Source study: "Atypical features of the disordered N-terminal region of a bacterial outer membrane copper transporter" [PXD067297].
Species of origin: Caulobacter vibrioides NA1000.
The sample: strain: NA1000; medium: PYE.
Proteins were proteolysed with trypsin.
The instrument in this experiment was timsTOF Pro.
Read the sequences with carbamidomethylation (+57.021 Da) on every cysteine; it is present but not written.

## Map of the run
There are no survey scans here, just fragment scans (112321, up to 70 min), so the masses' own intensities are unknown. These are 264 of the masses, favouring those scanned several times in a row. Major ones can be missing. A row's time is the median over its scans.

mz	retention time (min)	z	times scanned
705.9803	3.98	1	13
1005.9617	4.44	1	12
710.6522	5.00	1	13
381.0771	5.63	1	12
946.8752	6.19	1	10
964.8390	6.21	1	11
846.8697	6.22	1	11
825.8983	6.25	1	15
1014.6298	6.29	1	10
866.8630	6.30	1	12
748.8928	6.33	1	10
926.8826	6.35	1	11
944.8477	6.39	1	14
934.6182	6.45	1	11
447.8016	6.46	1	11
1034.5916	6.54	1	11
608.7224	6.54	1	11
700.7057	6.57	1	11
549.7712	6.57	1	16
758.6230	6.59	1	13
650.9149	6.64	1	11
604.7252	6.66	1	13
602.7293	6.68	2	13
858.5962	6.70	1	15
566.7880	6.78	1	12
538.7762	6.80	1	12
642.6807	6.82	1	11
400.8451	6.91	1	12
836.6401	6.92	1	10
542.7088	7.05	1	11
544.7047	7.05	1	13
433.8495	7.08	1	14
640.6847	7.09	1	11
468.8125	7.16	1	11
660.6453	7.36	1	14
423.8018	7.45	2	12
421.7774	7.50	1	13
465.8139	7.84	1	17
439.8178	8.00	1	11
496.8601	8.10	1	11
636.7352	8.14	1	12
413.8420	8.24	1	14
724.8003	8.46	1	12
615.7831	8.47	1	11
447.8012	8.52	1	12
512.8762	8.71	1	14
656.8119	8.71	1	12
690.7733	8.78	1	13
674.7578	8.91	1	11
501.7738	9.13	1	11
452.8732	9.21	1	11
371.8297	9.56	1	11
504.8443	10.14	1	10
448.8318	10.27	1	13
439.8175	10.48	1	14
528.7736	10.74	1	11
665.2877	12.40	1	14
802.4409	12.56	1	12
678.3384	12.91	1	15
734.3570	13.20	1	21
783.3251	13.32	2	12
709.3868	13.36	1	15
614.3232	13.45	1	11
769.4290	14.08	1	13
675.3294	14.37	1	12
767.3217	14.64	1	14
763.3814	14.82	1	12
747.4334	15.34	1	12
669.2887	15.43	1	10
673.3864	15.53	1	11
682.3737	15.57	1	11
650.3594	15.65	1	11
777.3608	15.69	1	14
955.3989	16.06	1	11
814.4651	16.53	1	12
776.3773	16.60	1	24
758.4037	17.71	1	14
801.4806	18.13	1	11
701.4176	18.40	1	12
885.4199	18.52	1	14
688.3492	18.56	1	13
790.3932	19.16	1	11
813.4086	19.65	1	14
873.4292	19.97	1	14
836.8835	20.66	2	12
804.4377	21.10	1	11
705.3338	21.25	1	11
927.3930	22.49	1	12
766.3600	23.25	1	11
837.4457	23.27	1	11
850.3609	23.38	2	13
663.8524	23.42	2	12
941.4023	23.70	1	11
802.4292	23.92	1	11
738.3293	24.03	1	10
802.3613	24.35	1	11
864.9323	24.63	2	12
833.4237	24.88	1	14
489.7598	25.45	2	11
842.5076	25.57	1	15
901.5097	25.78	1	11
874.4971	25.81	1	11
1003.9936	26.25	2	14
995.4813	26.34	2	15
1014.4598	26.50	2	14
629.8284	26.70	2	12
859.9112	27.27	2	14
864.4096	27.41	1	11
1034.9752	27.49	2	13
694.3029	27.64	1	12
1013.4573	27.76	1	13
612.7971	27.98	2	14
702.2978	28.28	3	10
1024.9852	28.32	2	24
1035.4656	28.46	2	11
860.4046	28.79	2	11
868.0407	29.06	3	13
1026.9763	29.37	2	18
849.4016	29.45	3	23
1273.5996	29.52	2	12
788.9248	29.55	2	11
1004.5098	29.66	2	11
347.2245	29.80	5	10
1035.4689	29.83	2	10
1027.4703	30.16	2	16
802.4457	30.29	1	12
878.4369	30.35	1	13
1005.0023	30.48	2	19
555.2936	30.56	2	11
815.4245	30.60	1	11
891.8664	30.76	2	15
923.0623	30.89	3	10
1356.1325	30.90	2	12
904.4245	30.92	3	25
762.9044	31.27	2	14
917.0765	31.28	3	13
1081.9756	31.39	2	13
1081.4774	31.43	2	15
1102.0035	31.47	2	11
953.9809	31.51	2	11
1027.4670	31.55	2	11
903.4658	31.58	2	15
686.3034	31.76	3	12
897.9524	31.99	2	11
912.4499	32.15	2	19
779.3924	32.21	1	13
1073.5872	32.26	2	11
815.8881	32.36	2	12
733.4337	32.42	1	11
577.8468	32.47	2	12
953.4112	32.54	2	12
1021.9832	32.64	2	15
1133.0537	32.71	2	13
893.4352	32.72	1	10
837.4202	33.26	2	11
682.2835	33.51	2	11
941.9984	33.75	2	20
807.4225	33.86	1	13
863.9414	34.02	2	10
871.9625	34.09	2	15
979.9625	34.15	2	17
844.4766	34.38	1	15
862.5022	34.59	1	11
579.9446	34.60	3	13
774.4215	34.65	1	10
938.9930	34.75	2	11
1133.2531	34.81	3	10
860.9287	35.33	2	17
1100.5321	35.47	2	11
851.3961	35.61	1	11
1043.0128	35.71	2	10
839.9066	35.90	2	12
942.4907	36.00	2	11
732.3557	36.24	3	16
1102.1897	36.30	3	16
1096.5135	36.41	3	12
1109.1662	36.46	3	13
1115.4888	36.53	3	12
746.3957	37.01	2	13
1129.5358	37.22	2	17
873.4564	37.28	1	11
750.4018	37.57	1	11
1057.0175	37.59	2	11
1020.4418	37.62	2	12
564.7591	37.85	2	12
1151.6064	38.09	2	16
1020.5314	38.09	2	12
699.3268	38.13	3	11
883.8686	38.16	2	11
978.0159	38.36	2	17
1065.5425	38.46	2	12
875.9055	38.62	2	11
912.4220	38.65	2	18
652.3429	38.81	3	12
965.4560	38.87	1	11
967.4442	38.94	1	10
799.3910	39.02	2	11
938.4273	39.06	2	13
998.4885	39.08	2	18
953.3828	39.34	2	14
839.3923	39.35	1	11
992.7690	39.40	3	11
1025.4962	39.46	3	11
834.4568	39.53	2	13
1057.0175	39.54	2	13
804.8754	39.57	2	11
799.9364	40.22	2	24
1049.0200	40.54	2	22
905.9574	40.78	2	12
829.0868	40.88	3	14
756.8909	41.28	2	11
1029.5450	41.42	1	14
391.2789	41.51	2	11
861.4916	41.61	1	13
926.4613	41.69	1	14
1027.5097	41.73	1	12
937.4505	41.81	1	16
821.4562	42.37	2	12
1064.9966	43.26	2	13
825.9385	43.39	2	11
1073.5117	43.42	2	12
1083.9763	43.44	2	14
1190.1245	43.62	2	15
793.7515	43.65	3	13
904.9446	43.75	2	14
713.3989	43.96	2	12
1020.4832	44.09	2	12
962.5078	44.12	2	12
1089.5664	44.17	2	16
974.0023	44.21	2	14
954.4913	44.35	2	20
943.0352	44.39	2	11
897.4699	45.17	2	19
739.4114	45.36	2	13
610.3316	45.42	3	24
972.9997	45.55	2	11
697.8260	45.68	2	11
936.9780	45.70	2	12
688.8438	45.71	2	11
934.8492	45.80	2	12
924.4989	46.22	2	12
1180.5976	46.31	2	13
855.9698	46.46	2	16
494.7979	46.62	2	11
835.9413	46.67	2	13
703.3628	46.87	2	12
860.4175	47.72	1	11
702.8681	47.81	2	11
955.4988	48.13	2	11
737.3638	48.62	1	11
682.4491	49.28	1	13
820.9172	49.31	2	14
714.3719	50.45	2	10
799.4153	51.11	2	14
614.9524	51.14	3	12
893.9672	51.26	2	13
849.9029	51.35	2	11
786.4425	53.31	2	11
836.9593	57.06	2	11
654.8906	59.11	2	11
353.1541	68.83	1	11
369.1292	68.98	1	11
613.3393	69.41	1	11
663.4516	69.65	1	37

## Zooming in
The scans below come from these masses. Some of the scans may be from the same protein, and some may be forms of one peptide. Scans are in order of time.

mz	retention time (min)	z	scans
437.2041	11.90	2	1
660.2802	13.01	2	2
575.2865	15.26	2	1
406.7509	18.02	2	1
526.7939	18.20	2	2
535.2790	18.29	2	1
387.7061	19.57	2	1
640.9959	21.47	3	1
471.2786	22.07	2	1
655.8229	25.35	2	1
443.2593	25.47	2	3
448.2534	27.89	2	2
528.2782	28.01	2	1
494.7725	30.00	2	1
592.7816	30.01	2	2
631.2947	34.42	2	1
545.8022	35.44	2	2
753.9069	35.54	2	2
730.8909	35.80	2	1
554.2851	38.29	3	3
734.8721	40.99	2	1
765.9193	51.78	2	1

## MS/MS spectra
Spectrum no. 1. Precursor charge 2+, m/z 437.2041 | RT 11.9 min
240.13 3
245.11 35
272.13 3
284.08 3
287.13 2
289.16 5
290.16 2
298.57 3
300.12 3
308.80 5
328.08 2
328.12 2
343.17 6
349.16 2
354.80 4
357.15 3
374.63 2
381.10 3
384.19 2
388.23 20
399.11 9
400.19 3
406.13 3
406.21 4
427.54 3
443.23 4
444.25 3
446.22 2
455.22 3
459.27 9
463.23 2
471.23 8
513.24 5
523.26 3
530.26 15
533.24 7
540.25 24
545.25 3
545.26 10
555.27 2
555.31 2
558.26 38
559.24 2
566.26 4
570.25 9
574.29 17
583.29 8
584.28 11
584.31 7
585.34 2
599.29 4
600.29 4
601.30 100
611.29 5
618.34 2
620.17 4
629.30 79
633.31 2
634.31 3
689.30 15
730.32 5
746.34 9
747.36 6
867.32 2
Ranked matches:
1. RADGASAPE - confident, 98%
Fragment assignments: 245.11 (y2) | 343.17 (b3) | 400.19 (b4) | 471.23 (b5) | 558.26 (b6) | 629.30 (b7) | 540.25 (b6-H2O) | 611.29 (b7-H2O) | 530.26 (a6) | 601.30 (a7)

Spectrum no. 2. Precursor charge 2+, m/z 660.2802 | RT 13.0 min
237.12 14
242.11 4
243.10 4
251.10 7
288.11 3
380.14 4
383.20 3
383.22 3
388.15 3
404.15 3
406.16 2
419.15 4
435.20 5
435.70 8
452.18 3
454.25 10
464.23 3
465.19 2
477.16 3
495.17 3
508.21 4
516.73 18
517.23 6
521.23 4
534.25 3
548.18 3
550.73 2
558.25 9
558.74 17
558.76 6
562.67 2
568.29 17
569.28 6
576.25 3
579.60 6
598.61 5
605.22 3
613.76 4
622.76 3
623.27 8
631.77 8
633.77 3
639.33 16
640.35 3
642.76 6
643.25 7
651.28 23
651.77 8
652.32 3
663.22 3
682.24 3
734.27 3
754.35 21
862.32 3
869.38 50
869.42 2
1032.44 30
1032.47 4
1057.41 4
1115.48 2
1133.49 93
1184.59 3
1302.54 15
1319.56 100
Ranked matches:
1. GETYDDANAHAR - confident, 99%
Fragment assignments: 383.22 (y3) | 454.25 (y4) | 568.29 (y5) | 639.33 (y6) | 754.35 (y7) | 869.38 (y8) | 435.20 (y8 2+) | 1032.44 (y9) | 516.73 (y9 2+) | 1133.49 (y10) | 631.77 (y11 2+) | 288.11 (b3) | 508.21 (y9-NH3 2+) | 1115.48 (y10-H2O) | 558.25 (y10-H2O 2+) | 558.74 (y10-NH3 2+) | 622.76 (y11-H2O 2+) | 623.27 (y11-NH3 2+) | 663.22 (b6-H2O) | 734.27 (b7-H2O) | 651.28 (precursor-H2O 2+) | 651.77 (precursor-NH3 2+) | 1319.56 (precursor) | 495.17 (internal TYDD)

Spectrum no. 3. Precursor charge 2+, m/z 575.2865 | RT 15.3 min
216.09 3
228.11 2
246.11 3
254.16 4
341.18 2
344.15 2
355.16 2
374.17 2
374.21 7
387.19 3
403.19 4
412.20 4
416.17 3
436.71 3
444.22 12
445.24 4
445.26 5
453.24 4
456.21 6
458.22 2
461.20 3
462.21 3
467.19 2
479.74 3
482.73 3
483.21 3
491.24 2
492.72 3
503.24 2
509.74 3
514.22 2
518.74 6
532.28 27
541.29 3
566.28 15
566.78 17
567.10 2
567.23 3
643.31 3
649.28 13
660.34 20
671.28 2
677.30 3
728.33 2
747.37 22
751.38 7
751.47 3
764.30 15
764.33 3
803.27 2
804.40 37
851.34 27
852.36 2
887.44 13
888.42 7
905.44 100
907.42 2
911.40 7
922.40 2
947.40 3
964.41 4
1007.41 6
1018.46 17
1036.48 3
Ranked matches:
1. LMTGSQSAAQR - confident, 99%
Fragment assignments: 374.21 (y3) | 532.28 (y5) | 660.34 (y6) | 747.37 (y7) | 804.40 (y8) | 905.44 (y9) | 1036.48 (y10) | 518.74 (y10 2+) | 643.31 (y6-NH3) | 887.44 (y9-H2O) | 888.42 (y9-NH3) | 444.22 (y9-H2O 2+) | 1018.46 (y10-H2O) | 509.74 (y10-H2O 2+) | 566.28 (precursor-H2O 2+) | 566.78 (precursor-NH3 2+) | 246.11 (internal TGS)

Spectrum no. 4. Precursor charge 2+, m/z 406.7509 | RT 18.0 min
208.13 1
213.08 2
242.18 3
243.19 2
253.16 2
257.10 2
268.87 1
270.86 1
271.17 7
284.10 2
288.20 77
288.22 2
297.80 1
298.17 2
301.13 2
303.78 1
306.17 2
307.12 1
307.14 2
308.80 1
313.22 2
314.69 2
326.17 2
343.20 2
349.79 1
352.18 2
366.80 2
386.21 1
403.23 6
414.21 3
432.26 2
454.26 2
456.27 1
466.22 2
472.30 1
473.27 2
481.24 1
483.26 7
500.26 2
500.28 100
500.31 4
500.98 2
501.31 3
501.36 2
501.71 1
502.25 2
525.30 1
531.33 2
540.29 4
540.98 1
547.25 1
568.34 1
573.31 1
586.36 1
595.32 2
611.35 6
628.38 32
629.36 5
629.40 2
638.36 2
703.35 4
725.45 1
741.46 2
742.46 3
Ranked matches:
1. ALKPDIR - confident, 99%
Fragment assignments: 288.20 (y2) | 403.23 (y3) | 500.28 (y4) | 628.38 (y5) | 314.69 (y5 2+) | 741.46 (y6) | 313.22 (b3) | 525.30 (b5) | 271.17 (y2-NH3) | 386.21 (y3-NH3) | 483.26 (y4-NH3) | 611.35 (y5-NH3) | 306.17 (y5-NH3 2+) | 326.17 (internal PDI) | 454.26 (internal LKPD)

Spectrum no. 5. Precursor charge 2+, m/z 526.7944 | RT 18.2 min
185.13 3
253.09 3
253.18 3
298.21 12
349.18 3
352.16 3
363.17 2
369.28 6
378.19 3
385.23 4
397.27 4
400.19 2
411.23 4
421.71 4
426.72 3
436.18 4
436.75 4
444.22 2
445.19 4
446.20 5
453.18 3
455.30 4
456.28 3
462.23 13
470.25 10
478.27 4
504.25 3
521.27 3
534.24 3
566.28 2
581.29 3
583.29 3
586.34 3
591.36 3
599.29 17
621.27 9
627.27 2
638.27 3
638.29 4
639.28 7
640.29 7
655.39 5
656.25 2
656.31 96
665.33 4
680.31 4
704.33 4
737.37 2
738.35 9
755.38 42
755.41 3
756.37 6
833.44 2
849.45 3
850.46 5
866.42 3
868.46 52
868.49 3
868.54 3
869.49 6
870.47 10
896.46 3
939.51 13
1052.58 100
Ranked matches:
1. IALVGHNGSGK - confident, 99%
Fragment assignments: 462.23 (y5) | 599.29 (y6) | 656.31 (y7) | 755.38 (y8) | 378.19 (y8 2+) | 868.46 (y9) | 939.51 (y10) | 470.25 (y10 2+) | 185.13 (b2) | 298.21 (b3) | 397.27 (b4) | 591.36 (b6) | 849.45 (b9) | 444.22 (y5-H2O) | 581.29 (y6-H2O) | 638.29 (y7-H2O) | 639.28 (y7-NH3) | 737.37 (y8-H2O) | 738.35 (y8-NH3) | 850.46 (y9-H2O) | 1052.58 (precursor)

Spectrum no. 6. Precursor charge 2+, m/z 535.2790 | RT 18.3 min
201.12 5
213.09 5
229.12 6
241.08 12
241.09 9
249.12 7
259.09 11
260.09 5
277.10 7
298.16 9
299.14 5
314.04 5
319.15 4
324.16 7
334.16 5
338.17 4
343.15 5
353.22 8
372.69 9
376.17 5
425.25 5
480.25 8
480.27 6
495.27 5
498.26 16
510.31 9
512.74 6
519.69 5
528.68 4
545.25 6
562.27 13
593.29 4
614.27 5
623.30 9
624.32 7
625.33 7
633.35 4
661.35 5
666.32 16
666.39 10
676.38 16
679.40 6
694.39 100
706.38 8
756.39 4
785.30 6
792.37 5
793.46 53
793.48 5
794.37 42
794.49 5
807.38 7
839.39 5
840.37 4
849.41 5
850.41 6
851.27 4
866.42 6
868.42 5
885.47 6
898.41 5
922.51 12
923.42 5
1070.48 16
Ranked matches:
1. NAKPSPVVEE - confident, 98%
Fragment assignments: 277.10 (y2) | 376.17 (y3) | 498.26 (b5) | 298.16 (b6 2+) | 694.39 (b7) | 793.46 (b8) | 922.51 (b9) | 259.09 (y2-H2O) | 480.25 (b5-H2O) | 676.38 (b7-H2O) | 666.39 (a7)

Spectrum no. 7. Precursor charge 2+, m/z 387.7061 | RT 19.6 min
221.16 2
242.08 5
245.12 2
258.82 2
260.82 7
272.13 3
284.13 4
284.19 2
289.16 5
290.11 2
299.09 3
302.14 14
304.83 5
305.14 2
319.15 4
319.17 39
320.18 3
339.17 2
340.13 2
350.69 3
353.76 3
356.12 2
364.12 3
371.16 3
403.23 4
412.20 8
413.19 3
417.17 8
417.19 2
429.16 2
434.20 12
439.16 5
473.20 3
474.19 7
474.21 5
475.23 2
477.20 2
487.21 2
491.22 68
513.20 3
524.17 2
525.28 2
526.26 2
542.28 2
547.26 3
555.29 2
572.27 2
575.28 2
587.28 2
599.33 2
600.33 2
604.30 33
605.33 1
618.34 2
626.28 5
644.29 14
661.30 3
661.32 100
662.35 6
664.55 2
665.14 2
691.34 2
Ranked matches:
1. LGLGDGSR - confident, 99%
Fragment assignments: 319.17 (y3) | 434.20 (y4) | 491.22 (y5) | 604.30 (y6) | 661.32 (y7) | 284.19 (b3) | 245.12 (y2-NH3) | 302.14 (y3-NH3) | 417.17 (y4-NH3) | 473.20 (y5-H2O) | 474.19 (y5-NH3) | 587.28 (y6-NH3) | 644.29 (y7-NH3)

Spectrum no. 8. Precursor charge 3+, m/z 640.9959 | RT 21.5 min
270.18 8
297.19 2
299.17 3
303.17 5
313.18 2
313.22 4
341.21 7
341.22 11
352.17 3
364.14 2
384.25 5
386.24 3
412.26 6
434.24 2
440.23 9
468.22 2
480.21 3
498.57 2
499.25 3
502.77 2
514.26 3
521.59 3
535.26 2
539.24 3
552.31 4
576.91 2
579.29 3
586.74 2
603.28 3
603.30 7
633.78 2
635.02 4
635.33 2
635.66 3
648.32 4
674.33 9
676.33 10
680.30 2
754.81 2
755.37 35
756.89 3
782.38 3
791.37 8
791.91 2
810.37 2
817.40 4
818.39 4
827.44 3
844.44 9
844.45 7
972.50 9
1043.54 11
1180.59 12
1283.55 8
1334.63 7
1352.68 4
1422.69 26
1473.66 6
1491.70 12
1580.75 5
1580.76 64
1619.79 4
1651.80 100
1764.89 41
Ranked matches:
1. GVIAASAGNHAQGLAYHGAR - confident, 99%
Fragment assignments: 303.17 (y3) | 440.23 (y4) | 603.30 (y5) | 674.33 (y6) | 844.45 (y8) | 972.50 (y9) | 1043.54 (y10) | 1180.59 (y11) | 676.33 (y13 2+) | 1422.69 (y14) | 755.37 (y15 2+) | 1580.76 (y16) | 1651.80 (y17) | 1764.89 (y18) | 270.18 (b3) | 341.22 (b4) | 412.26 (b5) | 1334.63 (y13-NH3) | 1491.70 (y15-H2O) | 782.38 (y16-NH3 2+) | 817.40 (y17-H2O 2+) | 552.31 (b7-H2O) | 313.22 (a4) | 635.33 (precursor-NH3 3+) | 299.17 (internal QGL) | 635.66 (precursor-NH3 3+ iso1)

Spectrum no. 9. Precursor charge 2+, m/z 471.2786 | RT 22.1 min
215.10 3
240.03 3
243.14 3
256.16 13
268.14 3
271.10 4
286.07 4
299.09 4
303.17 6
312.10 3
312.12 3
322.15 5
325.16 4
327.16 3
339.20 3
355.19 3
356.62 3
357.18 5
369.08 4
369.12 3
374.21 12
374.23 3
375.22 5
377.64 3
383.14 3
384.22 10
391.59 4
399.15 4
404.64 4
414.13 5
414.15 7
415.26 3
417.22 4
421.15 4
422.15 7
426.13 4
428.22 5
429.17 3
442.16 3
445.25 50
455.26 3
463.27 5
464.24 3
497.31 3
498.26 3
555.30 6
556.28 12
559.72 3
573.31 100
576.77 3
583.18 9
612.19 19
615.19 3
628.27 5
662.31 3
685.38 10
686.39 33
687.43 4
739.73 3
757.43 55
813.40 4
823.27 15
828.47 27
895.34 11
Ranked matches:
1. LAAIQAAAGR - confident, 99%
Fragment assignments: 303.17 (y3) | 374.21 (y4) | 445.25 (y5) | 573.31 (y6) | 686.39 (y7) | 757.43 (y8) | 828.47 (y9) | 256.16 (b3) | 497.31 (b5) | 357.18 (y4-NH3) | 428.22 (y5-NH3) | 556.28 (y6-NH3) | 384.22 (internal AAIQ)

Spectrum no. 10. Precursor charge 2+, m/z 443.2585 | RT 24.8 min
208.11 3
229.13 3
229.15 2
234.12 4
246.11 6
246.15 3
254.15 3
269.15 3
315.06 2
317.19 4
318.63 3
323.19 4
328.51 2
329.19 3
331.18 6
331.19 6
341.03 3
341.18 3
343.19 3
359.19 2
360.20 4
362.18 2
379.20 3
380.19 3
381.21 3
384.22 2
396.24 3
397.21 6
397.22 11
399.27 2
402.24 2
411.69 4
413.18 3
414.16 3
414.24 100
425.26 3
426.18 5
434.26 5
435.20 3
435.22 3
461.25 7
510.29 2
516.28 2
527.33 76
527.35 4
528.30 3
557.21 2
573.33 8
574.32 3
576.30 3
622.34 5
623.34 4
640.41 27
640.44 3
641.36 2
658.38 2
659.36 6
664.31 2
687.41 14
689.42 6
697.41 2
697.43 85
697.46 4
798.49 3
Ranked matches:
1. STGILPAAR - confident, 99%
Fragment assignments: 246.15 (y2) | 317.19 (y3) | 414.24 (y4) | 527.33 (y5) | 640.41 (y6) | 697.43 (y7) | 798.49 (y8) | 246.11 (b3) | 359.19 (b4) | 229.13 (y2-NH3) | 397.22 (y4-NH3) | 510.29 (y5-NH3) | 341.18 (b4-H2O) | 434.26 (precursor-H2O 2+)

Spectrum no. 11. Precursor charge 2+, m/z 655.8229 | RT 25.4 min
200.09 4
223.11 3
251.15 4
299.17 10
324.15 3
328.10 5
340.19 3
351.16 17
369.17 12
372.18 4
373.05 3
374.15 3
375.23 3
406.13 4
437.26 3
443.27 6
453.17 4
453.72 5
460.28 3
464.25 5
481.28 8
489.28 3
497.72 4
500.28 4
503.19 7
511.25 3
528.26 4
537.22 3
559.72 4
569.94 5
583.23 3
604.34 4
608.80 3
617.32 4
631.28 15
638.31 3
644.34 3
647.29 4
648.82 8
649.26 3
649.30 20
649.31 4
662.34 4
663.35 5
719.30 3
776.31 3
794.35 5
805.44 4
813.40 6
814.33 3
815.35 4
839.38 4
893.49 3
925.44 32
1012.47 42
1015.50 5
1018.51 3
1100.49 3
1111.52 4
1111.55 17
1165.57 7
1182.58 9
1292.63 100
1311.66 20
Ranked matches:
1. QAVSLYCNVEK - confident, 99%
Fragment assignments: 375.23 (y3) | 489.28 (y4) | 649.30 (y5) | 925.44 (y7) | 1012.47 (y8) | 1111.55 (y9) | 1182.58 (y10) | 299.17 (b3) | 662.34 (b6) | 631.28 (y5-H2O) | 794.35 (y6-H2O) | 1165.57 (y10-NH3) | 369.17 (b4-NH3) | 481.28 (b5-H2O) | 644.34 (b6-H2O) | 374.15 (internal CNV) | 503.19 (internal CNVE)

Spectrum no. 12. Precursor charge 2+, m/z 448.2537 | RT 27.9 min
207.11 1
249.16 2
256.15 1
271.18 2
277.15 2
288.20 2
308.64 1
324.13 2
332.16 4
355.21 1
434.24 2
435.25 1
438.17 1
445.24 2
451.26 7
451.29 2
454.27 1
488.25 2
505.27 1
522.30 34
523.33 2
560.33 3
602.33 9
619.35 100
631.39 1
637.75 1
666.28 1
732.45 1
Ranked matches: no confident match

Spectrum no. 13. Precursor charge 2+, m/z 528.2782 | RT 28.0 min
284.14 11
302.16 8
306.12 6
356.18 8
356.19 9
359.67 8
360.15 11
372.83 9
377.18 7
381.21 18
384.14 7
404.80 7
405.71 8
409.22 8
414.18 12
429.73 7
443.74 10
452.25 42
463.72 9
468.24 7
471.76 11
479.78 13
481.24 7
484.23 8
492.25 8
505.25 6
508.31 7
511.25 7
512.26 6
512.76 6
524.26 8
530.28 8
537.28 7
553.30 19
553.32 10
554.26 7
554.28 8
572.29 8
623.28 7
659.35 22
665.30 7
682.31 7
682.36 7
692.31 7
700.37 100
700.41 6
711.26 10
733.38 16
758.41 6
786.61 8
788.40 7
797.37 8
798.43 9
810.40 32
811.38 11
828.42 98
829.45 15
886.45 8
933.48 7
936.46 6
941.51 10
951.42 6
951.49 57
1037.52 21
Ranked matches:
1. NLQFTAAYK - confident, 99%
Fragment assignments: 381.21 (y3) | 452.25 (y4) | 553.30 (y5) | 700.37 (y6) | 828.42 (y7) | 941.51 (y8) | 356.19 (b3) | 682.36 (y6-H2O) | 405.71 (y7-H2O 2+) | 377.18 (internal QFT)

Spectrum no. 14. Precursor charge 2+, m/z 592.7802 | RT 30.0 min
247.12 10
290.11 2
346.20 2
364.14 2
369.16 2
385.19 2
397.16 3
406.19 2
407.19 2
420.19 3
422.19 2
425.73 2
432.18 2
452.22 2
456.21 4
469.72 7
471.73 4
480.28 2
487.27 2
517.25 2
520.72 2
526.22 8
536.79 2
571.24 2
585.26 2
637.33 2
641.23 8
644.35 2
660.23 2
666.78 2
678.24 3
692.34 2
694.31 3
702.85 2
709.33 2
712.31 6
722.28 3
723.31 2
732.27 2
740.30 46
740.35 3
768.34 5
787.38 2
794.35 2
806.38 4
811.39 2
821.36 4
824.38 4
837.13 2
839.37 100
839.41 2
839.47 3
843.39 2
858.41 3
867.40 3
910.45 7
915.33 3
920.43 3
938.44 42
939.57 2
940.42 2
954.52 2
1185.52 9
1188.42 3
Ranked matches:
1. AMGHEDVVVLD - confident, 99%
Fragment assignments: 247.12 (y2) | 346.20 (y3) | 397.16 (b4) | 641.23 (b6) | 740.30 (b7) | 839.37 (b8) | 420.19 (b8 2+) | 938.44 (b9) | 469.72 (b9 2+) | 722.28 (b7-H2O) | 821.36 (b8-H2O) | 920.43 (b9-H2O) | 517.25 (b10-H2O 2+) | 712.31 (a7)

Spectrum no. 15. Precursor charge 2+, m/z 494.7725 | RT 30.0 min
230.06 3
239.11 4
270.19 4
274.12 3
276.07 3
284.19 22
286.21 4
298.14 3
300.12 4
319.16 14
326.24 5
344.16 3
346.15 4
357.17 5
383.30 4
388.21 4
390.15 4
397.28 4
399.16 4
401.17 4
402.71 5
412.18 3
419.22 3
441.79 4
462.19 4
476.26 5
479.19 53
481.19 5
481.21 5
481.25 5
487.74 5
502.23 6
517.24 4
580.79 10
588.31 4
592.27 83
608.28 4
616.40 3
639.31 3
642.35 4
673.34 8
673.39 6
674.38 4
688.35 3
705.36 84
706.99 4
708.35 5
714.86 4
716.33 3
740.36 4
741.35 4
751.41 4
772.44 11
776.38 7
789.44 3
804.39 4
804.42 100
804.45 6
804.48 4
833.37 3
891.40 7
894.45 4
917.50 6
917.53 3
Ranked matches:
1. AIVLICDGK - probable, 90%
Fragment assignments: 319.16 (y3) | 479.19 (y4) | 592.27 (y5) | 705.36 (y6) | 804.42 (y7) | 402.71 (y7 2+) | 917.50 (y8) | 284.19 (b3) | 397.28 (b4) | 274.12 (internal IC) | 326.24 (internal IVL) | 502.23 (internal LICD)

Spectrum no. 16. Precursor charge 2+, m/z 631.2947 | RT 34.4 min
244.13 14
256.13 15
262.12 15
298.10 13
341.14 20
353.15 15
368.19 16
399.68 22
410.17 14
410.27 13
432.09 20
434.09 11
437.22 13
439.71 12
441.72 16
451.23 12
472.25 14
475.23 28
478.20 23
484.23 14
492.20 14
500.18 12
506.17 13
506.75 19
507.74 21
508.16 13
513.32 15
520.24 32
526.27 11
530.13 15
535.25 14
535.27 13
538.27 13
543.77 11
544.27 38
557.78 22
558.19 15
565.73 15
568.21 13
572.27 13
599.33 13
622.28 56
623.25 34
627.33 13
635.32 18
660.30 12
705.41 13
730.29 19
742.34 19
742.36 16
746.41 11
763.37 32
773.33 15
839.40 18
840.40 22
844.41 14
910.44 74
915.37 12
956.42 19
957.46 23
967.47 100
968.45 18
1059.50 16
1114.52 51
Ranked matches:
1. GFTALHDPAGFE - probable, 95%
Fragment assignments: 520.24 (y5) | 627.33 (b6) | 742.36 (b7) | 839.40 (b8) | 910.44 (b9) | 967.47 (b10) | 484.23 (b10 2+) | 1114.52 (b11) | 557.78 (b11 2+) | 472.25 (b5-H2O) | 475.23 (b10-H2O 2+) | 622.28 (precursor-H2O 2+) | 341.14 (internal DPAG)

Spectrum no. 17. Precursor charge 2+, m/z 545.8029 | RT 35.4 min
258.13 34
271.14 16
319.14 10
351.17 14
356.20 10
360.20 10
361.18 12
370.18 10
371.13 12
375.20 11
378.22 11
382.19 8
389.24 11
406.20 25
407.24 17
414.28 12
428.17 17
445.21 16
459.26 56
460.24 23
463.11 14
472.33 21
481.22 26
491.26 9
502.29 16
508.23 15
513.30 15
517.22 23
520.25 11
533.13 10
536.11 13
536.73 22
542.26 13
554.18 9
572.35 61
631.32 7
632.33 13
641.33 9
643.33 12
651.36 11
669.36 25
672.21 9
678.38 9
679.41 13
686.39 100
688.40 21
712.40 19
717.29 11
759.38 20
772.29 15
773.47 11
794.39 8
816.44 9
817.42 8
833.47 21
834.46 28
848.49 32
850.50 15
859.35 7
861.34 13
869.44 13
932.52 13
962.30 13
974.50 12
Ranked matches:
1. SAVFNLAVGGR - confident, 99%
Fragment assignments: 459.26 (y5) | 572.35 (y6) | 686.39 (y7) | 833.47 (y8) | 932.52 (y9) | 502.29 (y10 2+) | 632.33 (b6) | 669.36 (y7-NH3) | 816.44 (y8-NH3) | 375.20 (internal FNL)

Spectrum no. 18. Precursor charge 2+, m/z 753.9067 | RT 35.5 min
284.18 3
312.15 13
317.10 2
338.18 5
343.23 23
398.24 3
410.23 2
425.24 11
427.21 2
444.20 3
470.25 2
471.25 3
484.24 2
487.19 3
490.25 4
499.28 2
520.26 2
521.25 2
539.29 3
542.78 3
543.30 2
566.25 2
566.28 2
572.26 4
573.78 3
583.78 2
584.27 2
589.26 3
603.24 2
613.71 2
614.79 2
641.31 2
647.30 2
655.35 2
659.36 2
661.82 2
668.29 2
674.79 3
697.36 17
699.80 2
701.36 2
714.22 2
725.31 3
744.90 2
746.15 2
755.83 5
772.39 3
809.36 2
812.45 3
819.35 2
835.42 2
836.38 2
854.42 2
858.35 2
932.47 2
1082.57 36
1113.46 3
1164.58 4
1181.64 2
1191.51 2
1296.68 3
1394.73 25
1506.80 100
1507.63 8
Ranked matches:
1. IPDVPDDTPTIPVK - probable, 90%
Fragment assignments: 343.23 (y3) | 1082.57 (y10) | 1181.64 (y11) | 697.36 (y13 2+) | 425.24 (b4) | 1164.58 (b11) | 744.90 (precursor-H2O 2+) | 1506.80 (precursor) | 312.15 (internal PDV)

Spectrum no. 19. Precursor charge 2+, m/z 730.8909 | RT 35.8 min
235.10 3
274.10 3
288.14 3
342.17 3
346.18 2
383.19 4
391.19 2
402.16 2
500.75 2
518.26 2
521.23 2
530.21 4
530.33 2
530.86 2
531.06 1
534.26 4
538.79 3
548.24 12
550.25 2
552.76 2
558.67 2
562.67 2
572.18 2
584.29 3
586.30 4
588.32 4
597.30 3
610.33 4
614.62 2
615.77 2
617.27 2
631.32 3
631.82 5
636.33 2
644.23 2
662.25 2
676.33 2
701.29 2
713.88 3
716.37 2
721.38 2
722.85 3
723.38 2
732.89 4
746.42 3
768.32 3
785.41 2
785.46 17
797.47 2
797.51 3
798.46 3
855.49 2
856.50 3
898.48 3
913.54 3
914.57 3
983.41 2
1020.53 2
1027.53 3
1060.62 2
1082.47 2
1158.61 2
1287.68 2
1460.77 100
Ranked matches:
1. LGDDFKPSALLER - likely, 70%
Fragment assignments: 530.33 (y4) | 785.46 (y7) | 913.54 (y8) | 1060.62 (y9) | 588.32 (y10 2+) | 548.24 (b5) | 676.33 (b6) | 1158.61 (y10-NH3) | 1027.53 (b10-NH3) | 1460.77 (precursor)

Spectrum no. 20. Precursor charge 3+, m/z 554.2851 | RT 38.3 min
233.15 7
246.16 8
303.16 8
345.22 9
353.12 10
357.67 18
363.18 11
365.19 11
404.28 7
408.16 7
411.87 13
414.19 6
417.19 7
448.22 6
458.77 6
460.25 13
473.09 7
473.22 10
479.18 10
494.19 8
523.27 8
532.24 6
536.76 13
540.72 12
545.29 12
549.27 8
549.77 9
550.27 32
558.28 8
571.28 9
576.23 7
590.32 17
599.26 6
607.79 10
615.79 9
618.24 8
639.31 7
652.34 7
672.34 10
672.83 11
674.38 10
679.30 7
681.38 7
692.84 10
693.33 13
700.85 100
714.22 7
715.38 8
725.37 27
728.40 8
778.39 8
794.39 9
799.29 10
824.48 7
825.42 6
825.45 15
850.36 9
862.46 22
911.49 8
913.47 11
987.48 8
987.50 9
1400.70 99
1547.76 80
Ranked matches:
1. IFGLDQYVHQDVAR - confident, 99%
Fragment assignments: 345.22 (y3) | 460.25 (y4) | 725.37 (y6) | 363.18 (y6 2+) | 987.50 (y8) | 558.28 (y9 2+) | 615.79 (y10 2+) | 672.34 (y11 2+) | 1400.70 (y12) | 700.85 (y12 2+) | 1547.76 (y13) | 571.28 (y5-NH3) | 549.77 (y9-NH3 2+) | 365.19 (internal VHQ)

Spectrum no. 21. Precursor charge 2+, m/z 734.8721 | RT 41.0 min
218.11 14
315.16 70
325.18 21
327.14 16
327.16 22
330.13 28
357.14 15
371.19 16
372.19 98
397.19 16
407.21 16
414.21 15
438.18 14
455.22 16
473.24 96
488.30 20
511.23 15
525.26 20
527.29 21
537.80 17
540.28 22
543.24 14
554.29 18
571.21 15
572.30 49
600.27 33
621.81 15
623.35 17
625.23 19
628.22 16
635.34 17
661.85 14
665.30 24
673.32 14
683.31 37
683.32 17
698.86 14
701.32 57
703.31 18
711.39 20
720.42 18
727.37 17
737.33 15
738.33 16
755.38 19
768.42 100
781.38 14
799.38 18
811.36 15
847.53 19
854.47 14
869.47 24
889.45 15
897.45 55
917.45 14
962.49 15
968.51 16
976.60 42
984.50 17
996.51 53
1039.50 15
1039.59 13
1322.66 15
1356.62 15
Ranked matches:
1. WGGLADTPVVTGPAQ - confident, 99%
Fragment assignments: 218.11 (y2) | 315.16 (y3) | 372.19 (y4) | 473.24 (y5) | 572.30 (y6) | 768.42 (y8) | 869.47 (y9) | 984.50 (y10) | 414.21 (b4) | 600.27 (b6) | 701.32 (b7) | 897.45 (b9) | 996.51 (b10) | 1322.66 (b14) | 455.22 (y5-H2O) | 554.29 (y6-H2O) | 683.32 (b7-H2O)

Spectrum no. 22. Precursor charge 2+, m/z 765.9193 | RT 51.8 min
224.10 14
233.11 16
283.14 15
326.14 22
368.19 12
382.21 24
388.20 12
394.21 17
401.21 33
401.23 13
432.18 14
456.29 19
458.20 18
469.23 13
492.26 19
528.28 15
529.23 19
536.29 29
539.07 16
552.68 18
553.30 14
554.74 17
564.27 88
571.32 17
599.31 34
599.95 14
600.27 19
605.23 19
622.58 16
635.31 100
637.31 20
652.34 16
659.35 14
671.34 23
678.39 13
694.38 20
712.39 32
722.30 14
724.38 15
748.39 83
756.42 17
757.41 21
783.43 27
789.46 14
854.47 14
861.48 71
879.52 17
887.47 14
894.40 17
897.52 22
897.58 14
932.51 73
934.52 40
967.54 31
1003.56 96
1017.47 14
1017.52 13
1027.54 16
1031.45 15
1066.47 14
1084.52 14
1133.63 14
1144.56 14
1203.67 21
Ranked matches:
1. GAGAASLAALLAYPER - confident, 99%
Fragment assignments: 401.21 (y3) | 564.27 (y4) | 635.31 (y5) | 748.39 (y6) | 861.48 (y7) | 932.51 (y8) | 1003.56 (y9) | 1203.67 (y11) | 528.28 (b7) | 599.31 (b8) | 783.43 (b10) | 967.54 (b12) | 652.34 (b9-H2O) | 571.32 (a8) | 757.41 (precursor-NH3 2+)

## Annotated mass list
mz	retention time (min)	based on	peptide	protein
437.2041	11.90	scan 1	RADGASAPE	rpsE
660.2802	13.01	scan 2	GETYDDANAHAR	L-threonine dehydratase catabolic TdcB (A0A0H3CE74)
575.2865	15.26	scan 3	LMTGSQSAAQR	fadJ
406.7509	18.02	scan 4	ALKPDIR	L-threonine dehydratase catabolic TdcB (A0A0H3CE74)
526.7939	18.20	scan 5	IALVGHNGSGK	ABC-type polysaccharide/polyol phosphate transport system, ATPase component (A0A0H3C5B4)
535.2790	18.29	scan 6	NAKPSPVVEE	fadJ
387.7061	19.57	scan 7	LGLGDGSR	3-mercaptopyruvate sulfurtransferase (A0A0H3C879)
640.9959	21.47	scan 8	GVIAASAGNHAQGLAYHGAR	L-threonine dehydratase catabolic TdcB (A0A0H3CE74)
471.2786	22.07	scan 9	LAAIQAAAGR	L-threonine dehydratase catabolic TdcB (A0A0H3CE74)
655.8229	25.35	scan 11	QAVSLYCNVEK	L-threonine dehydratase catabolic TdcB (A0A0H3CE74)
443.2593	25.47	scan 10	STGILPAAR	3-mercaptopyruvate sulfurtransferase (A0A0H3C879)
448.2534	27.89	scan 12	not assigned	-
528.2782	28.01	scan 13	NLQFTAAYK	L-threonine dehydratase catabolic TdcB (A0A0H3CE74)
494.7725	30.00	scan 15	AIVLICDGK	fadJ
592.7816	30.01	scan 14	AMGHEDVVVLD	3-mercaptopyruvate sulfurtransferase (A0A0H3C879)
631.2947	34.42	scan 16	GFTALHDPAGFE	Carboxymethylenebutenolidase (A0A0H3C611)
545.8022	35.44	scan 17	SAVFNLAVGGR	ABC-type polysaccharide/polyol phosphate transport system, ATPase component (A0A0H3C5B4)
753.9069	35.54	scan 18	IPDVPDDTPTIPVK	fadJ
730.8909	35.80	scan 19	LGDDFKPSALLER (uncertain)	fadJ, if the peptide is right
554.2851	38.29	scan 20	IFGLDQYVHQDVAR	Carboxymethylenebutenolidase (A0A0H3C611)
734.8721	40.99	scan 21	WGGLADTPVVTGPAQ	3-mercaptopyruvate sulfurtransferase (A0A0H3C879)
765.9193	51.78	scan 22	GAGAASLAALLAYPER	L-threonine dehydratase catabolic TdcB (A0A0H3CE74)

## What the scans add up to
- Scans 2, 4, 8, 9, 11, 13 and 22: 7 peptides of L-threonine dehydratase catabolic TdcB (CCNA_03750, A0A0H3CE74). These scans cover residues 5-14, 44-52, 71-90, 122-133, 192-198, 260-270 and 275-290 of its 400 residues.
- Scans 3, 6, 15 and 18: 4 peptides of Multifunctional fatty acid oxidation complex subunit alpha FadJ (fadJ, A0A0H3CEI3). These scans cover residues 56-64, 270-280, 292-305 and 576-585 of its 696 residues. Scan 19 may belong here too.
- Scans 5 and 17: 2 peptides of ABC-type polysaccharide/polyol phosphate transport system, ATPase component (CCNA_00670, A0A0H3C5B4). These scans cover residues 26-36 and 63-73 of its 250 residues.
- Scans 7, 10, 14 and 21: 4 peptides of 3-mercaptopyruvate sulfurtransferase (CCNA_01492, A0A0H3C879). These scans cover residues 83-90, 96-104, 111-121 and 271-285 of its 285 residues.
- Scans 16 and 20: 2 peptides of Carboxymethylenebutenolidase (CCNA_00511, A0A0H3C611). These scans cover residues 37-50 and 70-81 of its 226 residues.